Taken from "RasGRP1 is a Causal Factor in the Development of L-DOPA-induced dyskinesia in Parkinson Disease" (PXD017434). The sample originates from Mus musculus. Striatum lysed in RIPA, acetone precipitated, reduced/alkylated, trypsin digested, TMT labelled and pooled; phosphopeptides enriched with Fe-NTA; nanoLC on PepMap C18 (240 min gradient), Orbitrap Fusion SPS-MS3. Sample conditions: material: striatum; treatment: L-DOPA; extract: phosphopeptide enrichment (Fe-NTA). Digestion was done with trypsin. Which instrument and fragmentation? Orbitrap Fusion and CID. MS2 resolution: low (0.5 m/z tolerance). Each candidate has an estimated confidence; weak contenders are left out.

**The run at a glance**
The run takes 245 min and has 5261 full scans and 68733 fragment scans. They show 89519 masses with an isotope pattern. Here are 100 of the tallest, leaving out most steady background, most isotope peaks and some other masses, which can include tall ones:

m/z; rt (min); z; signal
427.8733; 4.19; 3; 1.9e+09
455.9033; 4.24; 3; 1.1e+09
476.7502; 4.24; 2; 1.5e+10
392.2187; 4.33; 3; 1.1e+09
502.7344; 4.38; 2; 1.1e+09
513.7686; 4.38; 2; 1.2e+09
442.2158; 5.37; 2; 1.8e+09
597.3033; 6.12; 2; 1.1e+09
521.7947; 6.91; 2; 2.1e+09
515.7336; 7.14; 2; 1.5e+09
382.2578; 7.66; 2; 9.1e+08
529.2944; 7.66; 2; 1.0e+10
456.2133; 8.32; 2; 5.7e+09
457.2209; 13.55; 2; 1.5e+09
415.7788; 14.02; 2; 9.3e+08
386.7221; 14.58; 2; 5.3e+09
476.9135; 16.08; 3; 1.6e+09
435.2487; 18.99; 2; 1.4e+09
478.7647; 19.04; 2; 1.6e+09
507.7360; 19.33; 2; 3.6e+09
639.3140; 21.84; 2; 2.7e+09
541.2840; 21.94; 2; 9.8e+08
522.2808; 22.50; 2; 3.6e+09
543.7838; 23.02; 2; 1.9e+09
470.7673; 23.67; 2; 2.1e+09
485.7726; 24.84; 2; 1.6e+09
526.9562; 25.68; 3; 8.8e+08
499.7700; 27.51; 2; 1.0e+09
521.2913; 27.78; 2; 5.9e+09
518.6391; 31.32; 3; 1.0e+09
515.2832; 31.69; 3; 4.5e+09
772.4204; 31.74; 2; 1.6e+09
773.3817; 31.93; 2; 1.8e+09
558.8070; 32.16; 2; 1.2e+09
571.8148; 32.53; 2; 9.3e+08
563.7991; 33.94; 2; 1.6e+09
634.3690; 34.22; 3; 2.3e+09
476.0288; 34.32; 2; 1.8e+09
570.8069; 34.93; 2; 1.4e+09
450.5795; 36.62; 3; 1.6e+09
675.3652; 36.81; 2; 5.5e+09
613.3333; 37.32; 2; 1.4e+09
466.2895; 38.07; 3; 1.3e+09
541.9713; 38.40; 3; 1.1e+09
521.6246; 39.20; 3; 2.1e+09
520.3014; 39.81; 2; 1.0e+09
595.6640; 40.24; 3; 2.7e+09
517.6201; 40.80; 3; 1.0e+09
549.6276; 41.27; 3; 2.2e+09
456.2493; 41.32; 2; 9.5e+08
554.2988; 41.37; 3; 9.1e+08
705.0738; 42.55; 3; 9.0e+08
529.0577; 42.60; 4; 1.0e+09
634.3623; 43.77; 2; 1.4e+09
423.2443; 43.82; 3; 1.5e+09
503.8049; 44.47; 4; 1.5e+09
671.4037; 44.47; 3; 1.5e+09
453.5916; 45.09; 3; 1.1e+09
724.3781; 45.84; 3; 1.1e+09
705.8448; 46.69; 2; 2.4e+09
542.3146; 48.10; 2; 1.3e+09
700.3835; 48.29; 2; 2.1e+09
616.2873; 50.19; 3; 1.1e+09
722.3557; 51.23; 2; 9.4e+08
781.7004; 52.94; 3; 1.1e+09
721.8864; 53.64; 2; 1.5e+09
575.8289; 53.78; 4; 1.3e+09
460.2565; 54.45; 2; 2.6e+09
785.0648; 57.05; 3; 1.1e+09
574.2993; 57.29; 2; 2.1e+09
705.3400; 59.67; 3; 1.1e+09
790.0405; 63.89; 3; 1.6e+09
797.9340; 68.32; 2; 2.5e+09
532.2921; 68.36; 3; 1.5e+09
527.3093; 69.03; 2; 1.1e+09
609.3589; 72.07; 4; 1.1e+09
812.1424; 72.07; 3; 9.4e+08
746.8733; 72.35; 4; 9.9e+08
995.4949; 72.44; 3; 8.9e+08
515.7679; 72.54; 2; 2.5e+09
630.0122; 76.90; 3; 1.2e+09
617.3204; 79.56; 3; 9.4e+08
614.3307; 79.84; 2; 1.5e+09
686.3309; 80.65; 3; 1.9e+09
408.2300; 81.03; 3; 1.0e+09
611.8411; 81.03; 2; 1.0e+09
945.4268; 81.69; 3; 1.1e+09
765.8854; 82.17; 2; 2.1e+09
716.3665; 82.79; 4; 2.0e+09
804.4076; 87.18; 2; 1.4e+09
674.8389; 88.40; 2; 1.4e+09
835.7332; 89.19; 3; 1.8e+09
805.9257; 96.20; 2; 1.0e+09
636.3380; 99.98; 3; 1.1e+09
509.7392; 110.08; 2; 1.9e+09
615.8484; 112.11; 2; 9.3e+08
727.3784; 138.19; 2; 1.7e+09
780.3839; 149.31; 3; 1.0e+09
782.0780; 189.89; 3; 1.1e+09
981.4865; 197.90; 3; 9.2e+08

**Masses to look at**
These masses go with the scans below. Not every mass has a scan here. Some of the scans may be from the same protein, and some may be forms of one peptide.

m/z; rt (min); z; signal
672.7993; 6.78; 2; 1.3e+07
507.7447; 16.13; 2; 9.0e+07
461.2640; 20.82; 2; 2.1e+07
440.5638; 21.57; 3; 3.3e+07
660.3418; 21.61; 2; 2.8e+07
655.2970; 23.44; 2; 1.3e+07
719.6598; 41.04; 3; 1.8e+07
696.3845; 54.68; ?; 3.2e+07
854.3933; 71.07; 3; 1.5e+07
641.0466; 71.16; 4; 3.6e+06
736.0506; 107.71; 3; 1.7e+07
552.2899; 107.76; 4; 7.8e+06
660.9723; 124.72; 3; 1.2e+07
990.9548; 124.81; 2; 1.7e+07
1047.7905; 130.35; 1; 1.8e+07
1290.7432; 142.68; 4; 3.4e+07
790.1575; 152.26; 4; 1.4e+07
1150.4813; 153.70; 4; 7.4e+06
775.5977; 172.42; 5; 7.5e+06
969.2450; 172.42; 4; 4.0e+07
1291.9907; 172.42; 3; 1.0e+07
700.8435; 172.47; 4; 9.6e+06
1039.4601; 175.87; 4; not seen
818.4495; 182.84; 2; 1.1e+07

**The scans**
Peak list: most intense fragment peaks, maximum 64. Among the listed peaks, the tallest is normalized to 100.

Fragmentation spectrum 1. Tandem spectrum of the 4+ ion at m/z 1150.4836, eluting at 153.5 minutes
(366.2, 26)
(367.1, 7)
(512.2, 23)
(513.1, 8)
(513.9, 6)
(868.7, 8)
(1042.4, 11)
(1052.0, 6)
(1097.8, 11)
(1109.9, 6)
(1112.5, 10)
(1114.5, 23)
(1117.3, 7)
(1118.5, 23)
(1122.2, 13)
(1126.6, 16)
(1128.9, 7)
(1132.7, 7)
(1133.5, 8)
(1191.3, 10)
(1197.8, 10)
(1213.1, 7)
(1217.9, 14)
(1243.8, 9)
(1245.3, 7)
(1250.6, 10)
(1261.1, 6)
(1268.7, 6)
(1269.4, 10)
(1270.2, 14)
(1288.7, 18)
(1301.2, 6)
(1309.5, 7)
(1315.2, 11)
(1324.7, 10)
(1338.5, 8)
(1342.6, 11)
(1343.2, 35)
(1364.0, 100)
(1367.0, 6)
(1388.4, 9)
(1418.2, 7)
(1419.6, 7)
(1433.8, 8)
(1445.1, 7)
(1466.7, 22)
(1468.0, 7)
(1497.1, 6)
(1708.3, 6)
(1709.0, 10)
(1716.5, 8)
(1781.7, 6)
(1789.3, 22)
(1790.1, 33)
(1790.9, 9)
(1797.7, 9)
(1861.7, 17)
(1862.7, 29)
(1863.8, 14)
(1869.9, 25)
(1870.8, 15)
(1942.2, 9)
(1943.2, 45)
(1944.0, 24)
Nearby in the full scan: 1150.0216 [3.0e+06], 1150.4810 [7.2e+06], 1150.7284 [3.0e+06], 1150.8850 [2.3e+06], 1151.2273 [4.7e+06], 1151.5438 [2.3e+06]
Rank 1: no confident match

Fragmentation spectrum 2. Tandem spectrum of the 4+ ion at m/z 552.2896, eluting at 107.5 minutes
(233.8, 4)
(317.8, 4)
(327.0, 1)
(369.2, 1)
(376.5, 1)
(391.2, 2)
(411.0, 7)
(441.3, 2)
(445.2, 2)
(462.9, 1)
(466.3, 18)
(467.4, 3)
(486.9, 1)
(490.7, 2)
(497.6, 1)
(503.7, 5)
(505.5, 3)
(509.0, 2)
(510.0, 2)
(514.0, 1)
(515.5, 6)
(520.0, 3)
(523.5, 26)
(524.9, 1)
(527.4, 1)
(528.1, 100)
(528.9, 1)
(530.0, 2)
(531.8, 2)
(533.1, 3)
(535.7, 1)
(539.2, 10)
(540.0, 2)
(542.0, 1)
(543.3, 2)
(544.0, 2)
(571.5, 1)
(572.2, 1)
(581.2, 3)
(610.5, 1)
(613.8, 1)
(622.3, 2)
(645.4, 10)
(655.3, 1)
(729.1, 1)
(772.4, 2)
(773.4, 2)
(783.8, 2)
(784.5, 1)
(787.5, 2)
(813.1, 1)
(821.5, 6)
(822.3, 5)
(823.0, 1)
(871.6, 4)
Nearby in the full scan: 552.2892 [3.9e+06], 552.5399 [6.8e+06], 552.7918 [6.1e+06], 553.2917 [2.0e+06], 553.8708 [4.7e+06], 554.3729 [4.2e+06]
Rank 1: [TMT6plex]-APVHFVEPLS[Phospho]PTGVPGHR [probable, 95%]
Ions assigned:
233.8	y4^2
317.8	b4^2
411.0	y8^2
466.3	y4
467.4	y4 isotope
505.5	b7^2
528.1	precursor-98^4
821.5	b13^2

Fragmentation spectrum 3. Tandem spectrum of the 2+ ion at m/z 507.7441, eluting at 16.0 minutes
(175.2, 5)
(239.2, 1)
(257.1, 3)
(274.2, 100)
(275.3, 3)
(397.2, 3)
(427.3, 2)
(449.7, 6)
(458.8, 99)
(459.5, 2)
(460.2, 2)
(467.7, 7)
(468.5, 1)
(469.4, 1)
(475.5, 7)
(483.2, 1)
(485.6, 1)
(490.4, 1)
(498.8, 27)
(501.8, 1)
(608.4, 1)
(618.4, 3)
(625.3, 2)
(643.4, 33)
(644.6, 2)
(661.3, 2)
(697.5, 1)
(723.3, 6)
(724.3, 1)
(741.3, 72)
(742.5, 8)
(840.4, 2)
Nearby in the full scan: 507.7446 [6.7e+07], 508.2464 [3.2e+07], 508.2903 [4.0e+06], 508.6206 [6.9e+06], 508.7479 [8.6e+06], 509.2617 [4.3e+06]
Rank 1: [TMT6plex]-AS[Phospho]SADVR [uncertain, 50%]; else [TMT6plex]-ASS[Phospho]ADVR [outside chance, 15%]; else other [outside chance, 35%]
Positional isomers that this scan does not fully resolve.
Ions assigned (top candidate):
175.2	y1
257.1	y2-17
274.2	y2
458.8	precursor-98^2
460.2	y4
498.8	precursor-18^2
643.4	b5-98
644.6	b5-98 isotope
723.3	b5-18
724.3	b5-18 isotope
741.3	b5
840.4	b6

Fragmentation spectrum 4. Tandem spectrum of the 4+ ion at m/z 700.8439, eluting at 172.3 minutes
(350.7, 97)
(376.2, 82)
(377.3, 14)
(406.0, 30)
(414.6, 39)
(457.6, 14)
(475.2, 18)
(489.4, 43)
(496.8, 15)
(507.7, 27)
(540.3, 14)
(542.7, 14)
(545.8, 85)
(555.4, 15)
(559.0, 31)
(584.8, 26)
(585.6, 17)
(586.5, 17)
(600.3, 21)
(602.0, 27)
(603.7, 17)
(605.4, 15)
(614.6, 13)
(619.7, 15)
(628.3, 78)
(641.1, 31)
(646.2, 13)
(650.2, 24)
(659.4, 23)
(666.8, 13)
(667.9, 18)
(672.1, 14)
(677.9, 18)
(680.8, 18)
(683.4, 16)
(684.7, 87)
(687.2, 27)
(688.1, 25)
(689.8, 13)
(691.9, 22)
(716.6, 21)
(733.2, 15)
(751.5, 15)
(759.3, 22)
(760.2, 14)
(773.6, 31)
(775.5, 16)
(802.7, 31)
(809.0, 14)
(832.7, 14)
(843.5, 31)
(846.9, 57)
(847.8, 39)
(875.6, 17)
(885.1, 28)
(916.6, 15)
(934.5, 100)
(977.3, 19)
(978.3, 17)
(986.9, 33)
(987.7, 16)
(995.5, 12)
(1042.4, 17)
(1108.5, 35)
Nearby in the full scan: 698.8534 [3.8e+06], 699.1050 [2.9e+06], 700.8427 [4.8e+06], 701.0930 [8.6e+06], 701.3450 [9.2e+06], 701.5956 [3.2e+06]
Rank 1: [TMT6plex]-Y[Phospho]SSC[Carbamidomethyl]STIFLDDSTVSQPNLK[TMT6plex] [favoured, 80%]; else [TMT6plex]-YSS[Phospho]C[Carbamidomethyl]STIFLDDSTVSQPNLK[TMT6plex] [outside chance, 5%]; else [TMT6plex]-YS[Phospho]SC[Carbamidomethyl]STIFLDDSTVSQPNLK[TMT6plex] [outside chance, 5%]
Positional isomers that this scan does not fully resolve.
Ions assigned (top candidate):
376.2	y1
377.3	y1 isotope
489.4	y2
602.0	y9^2
659.4	y10^2
683.4	y4-17
773.6	y12^2
843.5	b12^2
846.9	y13^2
885.1	b13-18^2
934.5	b14-18^2
977.3	b6-18
986.9	b15^2
995.5	b6
1108.5	b7

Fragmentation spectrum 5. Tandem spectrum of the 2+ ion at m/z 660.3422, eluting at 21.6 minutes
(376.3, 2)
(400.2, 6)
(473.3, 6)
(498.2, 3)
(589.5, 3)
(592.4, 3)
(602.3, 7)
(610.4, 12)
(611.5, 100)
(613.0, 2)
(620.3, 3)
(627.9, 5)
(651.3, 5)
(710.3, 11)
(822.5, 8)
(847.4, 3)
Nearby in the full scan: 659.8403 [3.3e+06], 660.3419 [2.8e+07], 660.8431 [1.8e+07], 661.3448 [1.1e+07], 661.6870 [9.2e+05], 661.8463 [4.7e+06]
Rank 1: [TMT6plex]-TS[Phospho]PDHPK[TMT6plex] [probable, 90%]; else [TMT6plex]-T[Phospho]SPDHPK[TMT6plex] [outside chance, 5%]
Positional isomers that this scan does not fully resolve.
Ions assigned (top candidate):
376.3	y1
400.2	b2-98
473.3	y2
498.2	b2
592.4	y3-18
610.4	y3
611.5	precursor-98^2
651.3	precursor-18^2
710.3	b4
822.5	y5
847.4	b5

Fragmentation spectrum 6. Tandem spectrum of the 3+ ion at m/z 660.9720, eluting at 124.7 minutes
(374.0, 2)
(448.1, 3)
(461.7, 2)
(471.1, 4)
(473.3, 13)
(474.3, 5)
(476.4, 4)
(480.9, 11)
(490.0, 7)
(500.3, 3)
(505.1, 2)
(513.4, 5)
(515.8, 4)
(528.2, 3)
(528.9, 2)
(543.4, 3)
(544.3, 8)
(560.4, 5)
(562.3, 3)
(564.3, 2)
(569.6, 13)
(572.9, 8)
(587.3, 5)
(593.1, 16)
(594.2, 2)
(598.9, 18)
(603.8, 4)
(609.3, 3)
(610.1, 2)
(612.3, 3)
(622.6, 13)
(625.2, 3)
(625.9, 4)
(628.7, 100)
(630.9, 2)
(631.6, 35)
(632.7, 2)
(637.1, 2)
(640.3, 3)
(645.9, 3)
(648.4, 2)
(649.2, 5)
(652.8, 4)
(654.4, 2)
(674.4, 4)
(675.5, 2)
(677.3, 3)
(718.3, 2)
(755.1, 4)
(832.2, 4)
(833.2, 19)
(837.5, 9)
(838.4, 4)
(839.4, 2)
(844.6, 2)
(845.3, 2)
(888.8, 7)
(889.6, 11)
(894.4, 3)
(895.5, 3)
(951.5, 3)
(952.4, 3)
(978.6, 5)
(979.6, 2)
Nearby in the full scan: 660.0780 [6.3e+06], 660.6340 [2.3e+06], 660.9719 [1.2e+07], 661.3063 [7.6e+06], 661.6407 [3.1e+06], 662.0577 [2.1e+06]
Rank 1: [TMT6plex]-LAEMYGGGES[Phospho]DK[TMT6plex]DA [secure, 99%]
Ions assigned:
543.4	b3
562.3	y3
569.6	b9^2
572.9	y9^2
628.7	precursor-98^3
674.4	b4
675.5	b4 isotope
677.3	y4
837.5	b5
838.4	b5 isotope
894.4	b6
951.5	b7

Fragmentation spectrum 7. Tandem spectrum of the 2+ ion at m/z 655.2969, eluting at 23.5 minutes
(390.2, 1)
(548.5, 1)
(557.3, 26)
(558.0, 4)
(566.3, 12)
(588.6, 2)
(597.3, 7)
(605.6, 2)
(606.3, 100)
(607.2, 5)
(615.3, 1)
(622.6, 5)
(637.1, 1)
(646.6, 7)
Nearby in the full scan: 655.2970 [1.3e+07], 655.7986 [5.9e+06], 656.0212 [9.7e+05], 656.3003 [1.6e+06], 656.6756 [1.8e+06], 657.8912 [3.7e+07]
Rank 1: [TMT6plex]-S[Phospho]RSLS[Phospho]GTGR [outside chance, 30%]; else [TMT6plex]-SRS[Phospho]LS[Phospho]GTGR [outside chance, 25%]; else [TMT6plex]-S[Phospho]RS[Phospho]LSGTGR [outside chance, 25%]; else [TMT6plex]-SRSLS[Phospho]GT[Phospho]GR [outside chance, 10%]; else other [outside chance, 10%]
Positional isomers that this scan does not fully resolve.
Ions assigned (top candidate):
557.3	y5
606.3	precursor-98^2

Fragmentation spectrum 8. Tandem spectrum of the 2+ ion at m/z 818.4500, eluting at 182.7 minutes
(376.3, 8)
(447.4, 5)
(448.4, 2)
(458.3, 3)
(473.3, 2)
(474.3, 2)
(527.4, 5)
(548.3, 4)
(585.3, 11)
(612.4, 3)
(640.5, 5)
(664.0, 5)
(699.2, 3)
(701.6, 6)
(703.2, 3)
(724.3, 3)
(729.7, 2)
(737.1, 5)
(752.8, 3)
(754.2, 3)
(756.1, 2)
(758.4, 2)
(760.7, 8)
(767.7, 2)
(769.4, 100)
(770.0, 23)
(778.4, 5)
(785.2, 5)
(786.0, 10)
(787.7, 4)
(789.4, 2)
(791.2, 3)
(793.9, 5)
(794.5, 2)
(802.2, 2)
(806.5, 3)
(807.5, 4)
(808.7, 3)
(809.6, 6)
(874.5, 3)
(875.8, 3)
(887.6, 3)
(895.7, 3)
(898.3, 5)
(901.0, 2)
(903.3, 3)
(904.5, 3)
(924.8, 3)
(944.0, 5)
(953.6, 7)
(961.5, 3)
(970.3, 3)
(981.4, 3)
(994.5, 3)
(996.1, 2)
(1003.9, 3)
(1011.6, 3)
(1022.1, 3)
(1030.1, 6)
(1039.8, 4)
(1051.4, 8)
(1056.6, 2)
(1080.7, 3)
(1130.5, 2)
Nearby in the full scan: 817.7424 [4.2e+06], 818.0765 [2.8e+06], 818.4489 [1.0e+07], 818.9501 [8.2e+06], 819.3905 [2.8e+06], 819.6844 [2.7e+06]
Rank 1: [TMT6plex]-VES[Phospho]LEALPILSR [uncertain, 40%]; else other [uncertain, 60%]
Ions assigned:
376.3	y7-18^2
585.3	y5
898.3	y8
994.5	y9-17
1051.4	b7
1130.5	b8-18

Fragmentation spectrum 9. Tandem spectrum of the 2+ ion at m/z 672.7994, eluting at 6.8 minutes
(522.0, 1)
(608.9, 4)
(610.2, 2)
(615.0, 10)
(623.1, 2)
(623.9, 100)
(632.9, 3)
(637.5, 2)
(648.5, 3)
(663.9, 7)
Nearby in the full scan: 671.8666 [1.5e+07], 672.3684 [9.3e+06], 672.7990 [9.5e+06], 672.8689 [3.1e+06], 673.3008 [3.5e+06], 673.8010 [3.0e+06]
Rank 1: [TMT6plex]-HS[Phospho]SSYNQGR [outside chance, 20%]; else [TMT6plex]-HSSS[Phospho]YNQGR [outside chance, 20%]; else [TMT6plex]-HSS[Phospho]SYNQGR [outside chance, 20%]; else other [uncertain, 40%]
Positional isomers that this scan does not fully resolve.
Ions assigned (top candidate):
610.2	b4-98
623.9	precursor-98^2
663.9	precursor-18^2

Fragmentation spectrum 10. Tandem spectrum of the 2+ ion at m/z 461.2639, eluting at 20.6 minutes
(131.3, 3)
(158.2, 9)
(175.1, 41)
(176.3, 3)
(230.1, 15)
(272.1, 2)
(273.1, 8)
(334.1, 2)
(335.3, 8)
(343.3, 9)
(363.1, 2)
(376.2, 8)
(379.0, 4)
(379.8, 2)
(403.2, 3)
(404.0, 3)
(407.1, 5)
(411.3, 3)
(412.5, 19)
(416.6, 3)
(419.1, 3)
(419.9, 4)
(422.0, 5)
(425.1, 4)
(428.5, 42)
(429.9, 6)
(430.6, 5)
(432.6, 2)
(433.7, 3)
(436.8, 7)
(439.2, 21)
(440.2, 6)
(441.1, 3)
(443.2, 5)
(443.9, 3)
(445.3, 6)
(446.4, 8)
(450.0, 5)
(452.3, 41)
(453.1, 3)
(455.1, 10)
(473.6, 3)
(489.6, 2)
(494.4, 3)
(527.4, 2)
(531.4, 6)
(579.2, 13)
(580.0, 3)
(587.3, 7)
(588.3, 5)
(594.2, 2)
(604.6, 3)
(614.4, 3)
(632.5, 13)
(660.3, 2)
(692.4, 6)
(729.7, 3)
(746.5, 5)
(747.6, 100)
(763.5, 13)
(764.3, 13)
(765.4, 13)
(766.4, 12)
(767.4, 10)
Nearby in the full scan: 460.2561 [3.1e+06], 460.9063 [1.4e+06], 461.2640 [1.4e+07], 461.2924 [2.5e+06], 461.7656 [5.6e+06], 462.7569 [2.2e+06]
Rank 1: unassigned

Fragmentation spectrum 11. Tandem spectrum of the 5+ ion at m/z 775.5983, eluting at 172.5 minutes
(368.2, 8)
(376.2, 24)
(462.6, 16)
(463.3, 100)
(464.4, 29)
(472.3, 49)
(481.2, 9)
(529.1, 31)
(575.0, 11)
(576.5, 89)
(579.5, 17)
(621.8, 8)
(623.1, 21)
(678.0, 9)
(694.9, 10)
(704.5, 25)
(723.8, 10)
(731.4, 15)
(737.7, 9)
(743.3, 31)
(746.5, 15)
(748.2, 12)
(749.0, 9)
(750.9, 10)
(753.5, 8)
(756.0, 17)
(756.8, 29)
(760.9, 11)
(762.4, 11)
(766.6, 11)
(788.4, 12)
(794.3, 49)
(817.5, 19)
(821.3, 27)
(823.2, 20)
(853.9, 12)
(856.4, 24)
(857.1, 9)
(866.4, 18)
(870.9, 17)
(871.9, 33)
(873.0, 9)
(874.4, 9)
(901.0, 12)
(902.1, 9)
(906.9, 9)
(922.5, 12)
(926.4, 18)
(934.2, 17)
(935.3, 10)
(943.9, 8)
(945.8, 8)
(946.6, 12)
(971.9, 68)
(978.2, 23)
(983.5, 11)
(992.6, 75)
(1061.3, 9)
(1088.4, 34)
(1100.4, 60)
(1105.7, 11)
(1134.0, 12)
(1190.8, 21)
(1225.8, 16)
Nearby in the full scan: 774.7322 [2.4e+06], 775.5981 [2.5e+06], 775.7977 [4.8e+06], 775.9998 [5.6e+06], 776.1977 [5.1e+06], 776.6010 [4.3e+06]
Rank 1: [TMT6plex]-IS[Phospho]LNDDEEEK[TMT6plex]GTNPEGLSYSTLPGNVISK[TMT6plex] [probable, 95%]
Ions assigned:
376.2	y1
463.3	y2
464.4	y2 isotope
472.3	y7^2
529.1	y8^2
576.5	y3
579.5	y9^2
856.4	b10^2
1105.7	b15^2
1134.0	b16^2
1190.8	b17^2

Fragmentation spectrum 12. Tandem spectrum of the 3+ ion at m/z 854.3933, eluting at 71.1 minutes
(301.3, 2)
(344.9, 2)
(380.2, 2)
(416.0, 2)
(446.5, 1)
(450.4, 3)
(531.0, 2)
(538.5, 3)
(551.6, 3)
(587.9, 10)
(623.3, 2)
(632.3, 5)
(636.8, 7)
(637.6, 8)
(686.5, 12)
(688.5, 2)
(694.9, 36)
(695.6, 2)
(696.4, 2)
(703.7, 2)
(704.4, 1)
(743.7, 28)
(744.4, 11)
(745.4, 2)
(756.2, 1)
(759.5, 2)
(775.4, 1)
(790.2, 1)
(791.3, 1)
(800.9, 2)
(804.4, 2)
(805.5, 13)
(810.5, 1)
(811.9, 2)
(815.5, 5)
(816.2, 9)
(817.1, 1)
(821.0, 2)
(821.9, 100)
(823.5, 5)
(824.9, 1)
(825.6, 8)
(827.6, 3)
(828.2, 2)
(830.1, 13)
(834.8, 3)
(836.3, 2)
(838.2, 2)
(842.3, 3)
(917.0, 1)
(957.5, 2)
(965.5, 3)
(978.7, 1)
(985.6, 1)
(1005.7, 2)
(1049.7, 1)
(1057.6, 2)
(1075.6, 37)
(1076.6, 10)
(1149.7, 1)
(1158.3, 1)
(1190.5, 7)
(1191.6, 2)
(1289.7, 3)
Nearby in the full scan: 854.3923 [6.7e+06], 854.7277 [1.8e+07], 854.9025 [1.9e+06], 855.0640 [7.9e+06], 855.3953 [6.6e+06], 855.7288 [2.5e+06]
Rank 1: [TMT6plex]-ALHHAAS[Phospho]C[Carbamidomethyl]DVDPSSGDSVSLAR [secure, 99%]
Ions assigned:
380.2	b5^2
416.0	b6^2
450.4	b7-98^2
538.5	y11^2
587.9	b9-98^2
632.3	y6
637.6	b10-98^2
686.5	b10^2
688.5	b4
694.9	b11-98^2
743.7	b11^2 or b12-98^2
821.9	precursor-98^3
965.5	b16^2
1075.6	y11
1076.6	y11 isotope
1190.5	y12
1191.6	y12 isotope
1289.7	y13

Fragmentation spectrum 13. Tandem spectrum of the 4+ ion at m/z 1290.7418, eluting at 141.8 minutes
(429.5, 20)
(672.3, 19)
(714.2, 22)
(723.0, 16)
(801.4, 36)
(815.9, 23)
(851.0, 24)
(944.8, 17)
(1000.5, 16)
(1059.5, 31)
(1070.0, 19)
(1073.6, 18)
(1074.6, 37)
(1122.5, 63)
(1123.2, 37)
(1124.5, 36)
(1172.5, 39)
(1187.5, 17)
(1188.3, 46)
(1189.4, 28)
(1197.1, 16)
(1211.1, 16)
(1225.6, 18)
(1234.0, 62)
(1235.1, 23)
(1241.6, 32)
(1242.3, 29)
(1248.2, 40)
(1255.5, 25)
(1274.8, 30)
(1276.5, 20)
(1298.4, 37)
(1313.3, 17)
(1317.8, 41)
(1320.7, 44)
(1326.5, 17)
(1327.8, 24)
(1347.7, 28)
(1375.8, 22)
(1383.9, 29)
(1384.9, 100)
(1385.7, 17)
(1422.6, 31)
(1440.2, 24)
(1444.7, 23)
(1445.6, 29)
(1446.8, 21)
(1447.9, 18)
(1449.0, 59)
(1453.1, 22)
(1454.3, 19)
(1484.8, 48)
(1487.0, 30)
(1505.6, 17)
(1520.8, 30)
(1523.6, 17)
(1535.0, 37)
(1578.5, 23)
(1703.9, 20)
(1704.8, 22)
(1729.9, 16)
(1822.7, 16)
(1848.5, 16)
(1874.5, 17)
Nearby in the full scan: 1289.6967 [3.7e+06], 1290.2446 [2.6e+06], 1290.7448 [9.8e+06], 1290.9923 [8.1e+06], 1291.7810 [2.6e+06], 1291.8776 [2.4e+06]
Rank 1: no confident match

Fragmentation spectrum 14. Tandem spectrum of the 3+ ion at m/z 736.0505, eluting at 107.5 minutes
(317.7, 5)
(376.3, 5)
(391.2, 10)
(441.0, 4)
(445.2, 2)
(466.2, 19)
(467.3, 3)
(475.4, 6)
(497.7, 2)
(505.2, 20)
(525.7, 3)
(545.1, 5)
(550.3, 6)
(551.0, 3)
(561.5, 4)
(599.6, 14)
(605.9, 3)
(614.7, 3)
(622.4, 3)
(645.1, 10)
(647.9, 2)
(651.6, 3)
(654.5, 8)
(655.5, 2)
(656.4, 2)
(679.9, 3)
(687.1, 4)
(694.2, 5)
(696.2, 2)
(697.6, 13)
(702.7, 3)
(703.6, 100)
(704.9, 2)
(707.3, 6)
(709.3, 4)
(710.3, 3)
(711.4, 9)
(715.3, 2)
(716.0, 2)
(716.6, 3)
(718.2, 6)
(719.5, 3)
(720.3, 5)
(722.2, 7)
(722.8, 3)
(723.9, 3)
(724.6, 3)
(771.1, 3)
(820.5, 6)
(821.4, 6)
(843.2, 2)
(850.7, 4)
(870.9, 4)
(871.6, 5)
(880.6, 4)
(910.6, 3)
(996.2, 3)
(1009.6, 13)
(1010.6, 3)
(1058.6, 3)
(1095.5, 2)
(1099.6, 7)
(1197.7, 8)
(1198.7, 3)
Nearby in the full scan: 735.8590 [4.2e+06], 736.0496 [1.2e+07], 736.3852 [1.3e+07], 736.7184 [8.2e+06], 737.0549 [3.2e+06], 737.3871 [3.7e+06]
Rank 1: [TMT6plex]-APVHFVEPLS[Phospho]PTGVPGHR [secure, 99%]
Ions assigned:
391.2	b5^2
466.2	y4
467.3	y4 isotope
505.2	b7^2
599.6	y11^2
622.4	y6
645.1	b10-98^2
703.6	precursor-98^3
820.5	y8
880.6	b6
1009.6	b7
1010.6	b7 isotope
1099.6	y11-98
1197.7	y11
1198.7	y11 isotope

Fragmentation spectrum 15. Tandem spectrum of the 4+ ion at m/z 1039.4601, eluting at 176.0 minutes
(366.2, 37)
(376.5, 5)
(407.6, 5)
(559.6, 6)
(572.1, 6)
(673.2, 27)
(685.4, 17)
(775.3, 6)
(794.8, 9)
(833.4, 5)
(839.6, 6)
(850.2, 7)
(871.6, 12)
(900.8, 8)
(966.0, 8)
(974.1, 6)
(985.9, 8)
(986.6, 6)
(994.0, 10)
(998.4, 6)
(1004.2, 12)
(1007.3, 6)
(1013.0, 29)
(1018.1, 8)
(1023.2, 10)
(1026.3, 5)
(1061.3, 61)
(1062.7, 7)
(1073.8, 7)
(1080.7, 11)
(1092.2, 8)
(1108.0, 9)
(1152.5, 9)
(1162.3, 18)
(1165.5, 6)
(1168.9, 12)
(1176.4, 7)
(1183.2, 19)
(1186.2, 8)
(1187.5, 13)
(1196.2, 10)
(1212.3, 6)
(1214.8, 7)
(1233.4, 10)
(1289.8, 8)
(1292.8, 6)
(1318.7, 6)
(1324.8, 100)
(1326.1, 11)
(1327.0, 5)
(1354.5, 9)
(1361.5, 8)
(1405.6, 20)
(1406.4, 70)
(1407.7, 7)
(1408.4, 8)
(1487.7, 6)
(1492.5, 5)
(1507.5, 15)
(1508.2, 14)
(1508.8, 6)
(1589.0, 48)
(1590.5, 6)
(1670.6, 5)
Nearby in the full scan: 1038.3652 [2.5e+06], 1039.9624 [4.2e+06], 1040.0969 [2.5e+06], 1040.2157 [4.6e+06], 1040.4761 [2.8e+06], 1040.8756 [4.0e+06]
Rank 1: unknown

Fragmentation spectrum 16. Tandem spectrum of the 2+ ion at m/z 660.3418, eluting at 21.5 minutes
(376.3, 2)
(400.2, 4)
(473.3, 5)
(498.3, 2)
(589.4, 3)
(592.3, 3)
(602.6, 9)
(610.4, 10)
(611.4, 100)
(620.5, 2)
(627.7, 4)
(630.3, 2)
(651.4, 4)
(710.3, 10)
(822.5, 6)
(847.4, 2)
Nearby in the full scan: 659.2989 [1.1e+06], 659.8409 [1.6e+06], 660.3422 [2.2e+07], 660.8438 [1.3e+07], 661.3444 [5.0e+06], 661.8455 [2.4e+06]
The same precursor as scan 5 and at about the same time. Shared peaks include that scan's b2, b4, b5, y1, y2, y3 and y5.
Rank 1: [TMT6plex]-TS[Phospho]PDHPK[TMT6plex] [probable, 90%]; else [TMT6plex]-T[Phospho]SPDHPK[TMT6plex] [outside chance, 10%]
Positional isomers that this scan does not fully resolve.
Ions assigned (top candidate):
376.3	y1
400.2	b2-98
473.3	y2
498.3	b2
592.3	y3-18
610.4	y3
611.4	precursor-98^2
651.4	precursor-18^2
710.3	b4
822.5	y5
847.4	b5

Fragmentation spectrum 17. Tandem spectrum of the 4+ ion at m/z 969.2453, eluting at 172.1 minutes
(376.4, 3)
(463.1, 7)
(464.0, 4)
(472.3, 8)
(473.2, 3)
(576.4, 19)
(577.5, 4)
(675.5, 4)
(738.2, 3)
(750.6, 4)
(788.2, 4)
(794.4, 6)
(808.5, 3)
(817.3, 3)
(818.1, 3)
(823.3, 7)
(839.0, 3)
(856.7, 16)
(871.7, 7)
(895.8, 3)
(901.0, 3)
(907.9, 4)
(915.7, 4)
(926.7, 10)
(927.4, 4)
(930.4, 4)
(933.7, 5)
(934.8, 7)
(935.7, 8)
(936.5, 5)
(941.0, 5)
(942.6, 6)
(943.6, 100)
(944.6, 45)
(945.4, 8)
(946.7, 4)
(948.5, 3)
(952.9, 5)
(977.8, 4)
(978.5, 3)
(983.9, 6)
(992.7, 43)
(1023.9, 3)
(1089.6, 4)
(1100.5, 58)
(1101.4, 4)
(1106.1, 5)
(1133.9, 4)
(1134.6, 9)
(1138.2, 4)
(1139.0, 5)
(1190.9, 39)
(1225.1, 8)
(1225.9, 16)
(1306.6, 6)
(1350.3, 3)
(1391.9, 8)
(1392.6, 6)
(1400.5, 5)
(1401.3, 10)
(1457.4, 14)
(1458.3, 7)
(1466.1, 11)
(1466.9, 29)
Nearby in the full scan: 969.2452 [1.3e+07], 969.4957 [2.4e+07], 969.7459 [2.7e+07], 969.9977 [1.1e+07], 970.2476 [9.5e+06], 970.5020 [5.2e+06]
Rank 1: [TMT6plex]-IS[Phospho]LNDDEEEK[TMT6plex]GTNPEGLSYSTLPGNVISK[TMT6plex] [uncertain, 45%]; else [TMT6plex]-ISLNDDEEEK[TMT6plex]GTNPEGLSYS[Phospho]TLPGNVISK[TMT6plex] [outside chance, 15%]; else [TMT6plex]-ISLNDDEEEK[TMT6plex]GTNPEGLS[Phospho]YSTLPGNVISK[TMT6plex] [outside chance, 10%]; else [TMT6plex]-ISLNDDEEEK[TMT6plex]GT[Phospho]NPEGLSYSTLPGNVISK[TMT6plex] [outside chance, 10%]; else other [outside chance, 20%]
Positional isomers that this scan does not fully resolve.
Ions assigned (top candidate):
376.4	y1
472.3	y7^2
576.4	y3
577.5	y3 isotope
675.5	y4
856.7	b10^2
926.7	y7-17 or b12-18^2
943.6	y7
944.6	y7 isotope
992.7	b13^2
1190.9	b17^2
1225.1	b18-18^2
1457.4	b22-18^2
1466.1	b22^2 or b23-98^2

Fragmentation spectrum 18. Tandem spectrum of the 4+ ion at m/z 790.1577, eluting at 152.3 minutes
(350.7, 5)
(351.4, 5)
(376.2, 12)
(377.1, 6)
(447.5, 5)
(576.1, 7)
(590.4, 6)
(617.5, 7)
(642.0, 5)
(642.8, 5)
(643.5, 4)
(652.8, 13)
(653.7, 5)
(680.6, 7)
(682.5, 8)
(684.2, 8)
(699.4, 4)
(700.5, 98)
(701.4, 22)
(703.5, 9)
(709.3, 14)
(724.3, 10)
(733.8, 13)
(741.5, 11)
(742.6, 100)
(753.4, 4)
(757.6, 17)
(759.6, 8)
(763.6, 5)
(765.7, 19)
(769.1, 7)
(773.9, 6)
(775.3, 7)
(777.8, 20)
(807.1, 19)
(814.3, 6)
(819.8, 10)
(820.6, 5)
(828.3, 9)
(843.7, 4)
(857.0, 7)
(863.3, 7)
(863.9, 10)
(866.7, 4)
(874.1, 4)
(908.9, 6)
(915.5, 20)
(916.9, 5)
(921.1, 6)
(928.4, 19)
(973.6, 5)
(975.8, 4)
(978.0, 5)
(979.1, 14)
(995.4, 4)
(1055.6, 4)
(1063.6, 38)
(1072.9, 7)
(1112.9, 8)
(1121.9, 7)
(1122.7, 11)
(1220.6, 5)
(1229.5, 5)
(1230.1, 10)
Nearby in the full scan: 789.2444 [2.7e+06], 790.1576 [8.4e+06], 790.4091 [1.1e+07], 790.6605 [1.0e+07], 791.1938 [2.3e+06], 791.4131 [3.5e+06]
Rank 1: [TMT6plex]-K[TMT6plex]YSSC[Carbamidomethyl]S[Phospho]TIFLDDSTVSQPNLK[TMT6plex] [uncertain, 40%]; else [TMT6plex]-K[TMT6plex]YSSC[Carbamidomethyl]ST[Phospho]IFLDDSTVSQPNLK[TMT6plex] [outside chance, 20%]; else [TMT6plex]-K[TMT6plex]YSS[Phospho]C[Carbamidomethyl]STIFLDDSTVSQPNLK[TMT6plex] [outside chance, 20%]; else [TMT6plex]-K[TMT6plex]YS[Phospho]SC[Carbamidomethyl]STIFLDDSTVSQPNLK[TMT6plex] [outside chance, 15%]
Positional isomers that this scan does not fully resolve.
Ions assigned (top candidate):
376.2	y1
684.2	b8-98^2
700.5	y4
701.4	y4 isotope
733.8	b8^2
765.7	precursor-98^4
807.1	b9^2
814.3	b10-98^2
828.3	y5
863.9	b10^2
915.5	y6
921.1	b11^2
1063.6	b14-18^2
1121.9	b15^2

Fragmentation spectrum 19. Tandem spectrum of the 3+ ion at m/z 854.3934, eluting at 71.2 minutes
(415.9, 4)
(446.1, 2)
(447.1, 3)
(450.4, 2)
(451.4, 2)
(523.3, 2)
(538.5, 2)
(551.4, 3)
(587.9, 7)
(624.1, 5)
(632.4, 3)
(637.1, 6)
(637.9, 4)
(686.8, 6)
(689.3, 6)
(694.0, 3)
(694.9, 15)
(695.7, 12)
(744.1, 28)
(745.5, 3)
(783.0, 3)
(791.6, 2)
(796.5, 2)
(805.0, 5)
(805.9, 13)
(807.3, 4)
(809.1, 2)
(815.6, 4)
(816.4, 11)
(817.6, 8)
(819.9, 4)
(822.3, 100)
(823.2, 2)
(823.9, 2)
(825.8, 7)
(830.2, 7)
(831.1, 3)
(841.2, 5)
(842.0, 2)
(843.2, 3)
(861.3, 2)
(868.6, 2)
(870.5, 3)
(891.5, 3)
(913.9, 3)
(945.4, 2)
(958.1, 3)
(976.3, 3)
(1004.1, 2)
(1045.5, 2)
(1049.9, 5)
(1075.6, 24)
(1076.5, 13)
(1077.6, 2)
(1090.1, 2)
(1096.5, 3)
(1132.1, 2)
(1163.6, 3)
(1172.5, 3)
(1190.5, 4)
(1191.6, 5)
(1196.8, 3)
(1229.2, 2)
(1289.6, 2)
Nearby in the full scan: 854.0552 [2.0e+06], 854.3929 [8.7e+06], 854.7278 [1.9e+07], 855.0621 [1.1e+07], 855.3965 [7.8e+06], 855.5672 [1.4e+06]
The same precursor as scan 12 and at about the same time. The peaks in common include scan 12's y6, y11, y12 and y13.
Rank 1: [TMT6plex]-ALHHAAS[Phospho]C[Carbamidomethyl]DVDPSSGDSVSLAR [probable, 90%]
Ions assigned:
450.4	b7-98^2
523.3	a3
551.4	b3
632.4	y6
694.9	b11-98^2
744.1	b11^2
783.0	y15^2
891.5	y9
1075.6	y11
1076.5	y11 isotope
1190.5	y12
1289.6	y13

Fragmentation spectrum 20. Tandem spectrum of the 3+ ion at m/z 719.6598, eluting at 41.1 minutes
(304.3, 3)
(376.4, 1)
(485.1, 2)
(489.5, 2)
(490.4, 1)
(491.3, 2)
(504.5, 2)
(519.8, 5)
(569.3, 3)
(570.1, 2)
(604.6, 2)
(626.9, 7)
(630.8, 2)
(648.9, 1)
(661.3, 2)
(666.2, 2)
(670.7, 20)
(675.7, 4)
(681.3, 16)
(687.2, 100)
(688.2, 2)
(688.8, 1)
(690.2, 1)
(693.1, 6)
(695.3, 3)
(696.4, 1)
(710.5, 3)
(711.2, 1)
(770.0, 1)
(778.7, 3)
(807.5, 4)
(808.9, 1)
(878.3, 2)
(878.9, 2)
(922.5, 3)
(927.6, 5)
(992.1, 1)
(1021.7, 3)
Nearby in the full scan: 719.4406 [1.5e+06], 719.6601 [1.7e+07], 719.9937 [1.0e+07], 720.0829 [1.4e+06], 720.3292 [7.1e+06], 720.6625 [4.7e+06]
Rank 1: [TMT6plex]-AGPAASRES[Phospho]VDSSEAEER [favoured, 75%]; else [TMT6plex]-AGPAAS[Phospho]RESVDSSEAEER [outside chance, 20%]
Positional isomers that this scan does not fully resolve.
Ions assigned (top candidate):
304.3	y2
504.5	y4
519.8	b9-98^2
626.9	b11-98^2
670.7	b12-98^2
687.2	precursor-98^3
710.5	b12-18^2
778.7	b14-98^2
807.5	y7
922.5	y8
927.6	b16^2

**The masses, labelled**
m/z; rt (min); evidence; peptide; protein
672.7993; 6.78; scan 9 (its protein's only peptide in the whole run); [TMT6plex]-HS[Phospho]SSYNQGR (only a guess); Synpr, if the peptide is right (rests on one peptide)
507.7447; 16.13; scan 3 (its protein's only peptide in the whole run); [TMT6plex]-AS[Phospho]SADVR (uncertain); Nedd4l, if the peptide is right (rests on one peptide)
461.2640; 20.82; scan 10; unknown; -
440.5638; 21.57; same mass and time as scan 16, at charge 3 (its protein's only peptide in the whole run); [TMT6plex]-TS[Phospho]PDHPK[TMT6plex] (site uncertain); Fhip2a (rests on one peptide)
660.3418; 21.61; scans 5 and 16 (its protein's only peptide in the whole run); [TMT6plex]-TS[Phospho]PDHPK[TMT6plex] (site uncertain); Fhip2a (rests on one peptide)
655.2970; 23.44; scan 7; [TMT6plex]-S[Phospho]RSLS[Phospho]GTGR (only a guess); RIKEN cDNA 5031439G07 gene (B1APX2), if the peptide is right
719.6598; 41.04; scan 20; [TMT6plex]-AGPAASRES[Phospho]VDSSEAEER (site uncertain); RIKEN cDNA 5031439G07 gene (B1APX2)
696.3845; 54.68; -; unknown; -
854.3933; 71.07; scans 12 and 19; [TMT6plex]-ALHHAAS[Phospho]C[Carbamidomethyl]DVDPSSGDSVSLAR; Camsap1
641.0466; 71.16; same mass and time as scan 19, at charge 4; [TMT6plex]-ALHHAAS[Phospho]C[Carbamidomethyl]DVDPSSGDSVSLAR; Camsap1
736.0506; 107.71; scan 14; [TMT6plex]-APVHFVEPLS[Phospho]PTGVPGHR; Camsap1
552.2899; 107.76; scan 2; [TMT6plex]-APVHFVEPLS[Phospho]PTGVPGHR; Camsap1
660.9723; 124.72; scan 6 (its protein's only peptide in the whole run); [TMT6plex]-LAEMYGGGES[Phospho]DK[TMT6plex]DA; Cdh10 (rests on one peptide)
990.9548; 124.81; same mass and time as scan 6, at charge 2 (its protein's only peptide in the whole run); [TMT6plex]-LAEMYGGGES[Phospho]DK[TMT6plex]DA; Cdh10 (rests on one peptide)
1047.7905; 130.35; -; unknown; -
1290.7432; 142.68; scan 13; unknown; -
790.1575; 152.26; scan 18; [TMT6plex]-K[TMT6plex]YSSC[Carbamidomethyl]S[Phospho]TIFLDDSTVSQPNLK[TMT6plex] (site uncertain); Ccny
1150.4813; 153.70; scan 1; unknown; -
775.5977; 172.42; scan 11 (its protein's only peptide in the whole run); [TMT6plex]-IS[Phospho]LNDDEEEK[TMT6plex]GTNPEGLSYSTLPGNVISK[TMT6plex]; Adgrb3 (rests on one peptide)
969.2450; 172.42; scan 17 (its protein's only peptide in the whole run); [TMT6plex]-IS[Phospho]LNDDEEEK[TMT6plex]GTNPEGLSYSTLPGNVISK[TMT6plex] (only a guess); Adgrb3, if the peptide is right (rests on one peptide)
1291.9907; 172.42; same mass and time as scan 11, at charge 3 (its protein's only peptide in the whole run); [TMT6plex]-IS[Phospho]LNDDEEEK[TMT6plex]GTNPEGLSYSTLPGNVISK[TMT6plex]; Adgrb3 (rests on one peptide)
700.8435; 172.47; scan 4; [TMT6plex]-Y[Phospho]SSC[Carbamidomethyl]STIFLDDSTVSQPNLK[TMT6plex] (site uncertain); Ccny
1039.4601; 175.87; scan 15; unknown; -
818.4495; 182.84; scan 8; [TMT6plex]-VES[Phospho]LEALPILSR (only a guess); Camsap1, if the peptide is right

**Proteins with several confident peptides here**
- Scans 2, 12, 14 and 19: 2 peptides of Calmodulin-regulated spectrin-associated protein 1 (Camsap1, A2AHC3). These scans cover residues 475-496 and 1060-1077 of its 1581 residues. Scan 8 may belong here too.
- Scans 4 and 18: 2 peptides of Cyclin-Y (Ccny, Q8BGU5). These scans cover residues 97-117 of its 341 residues.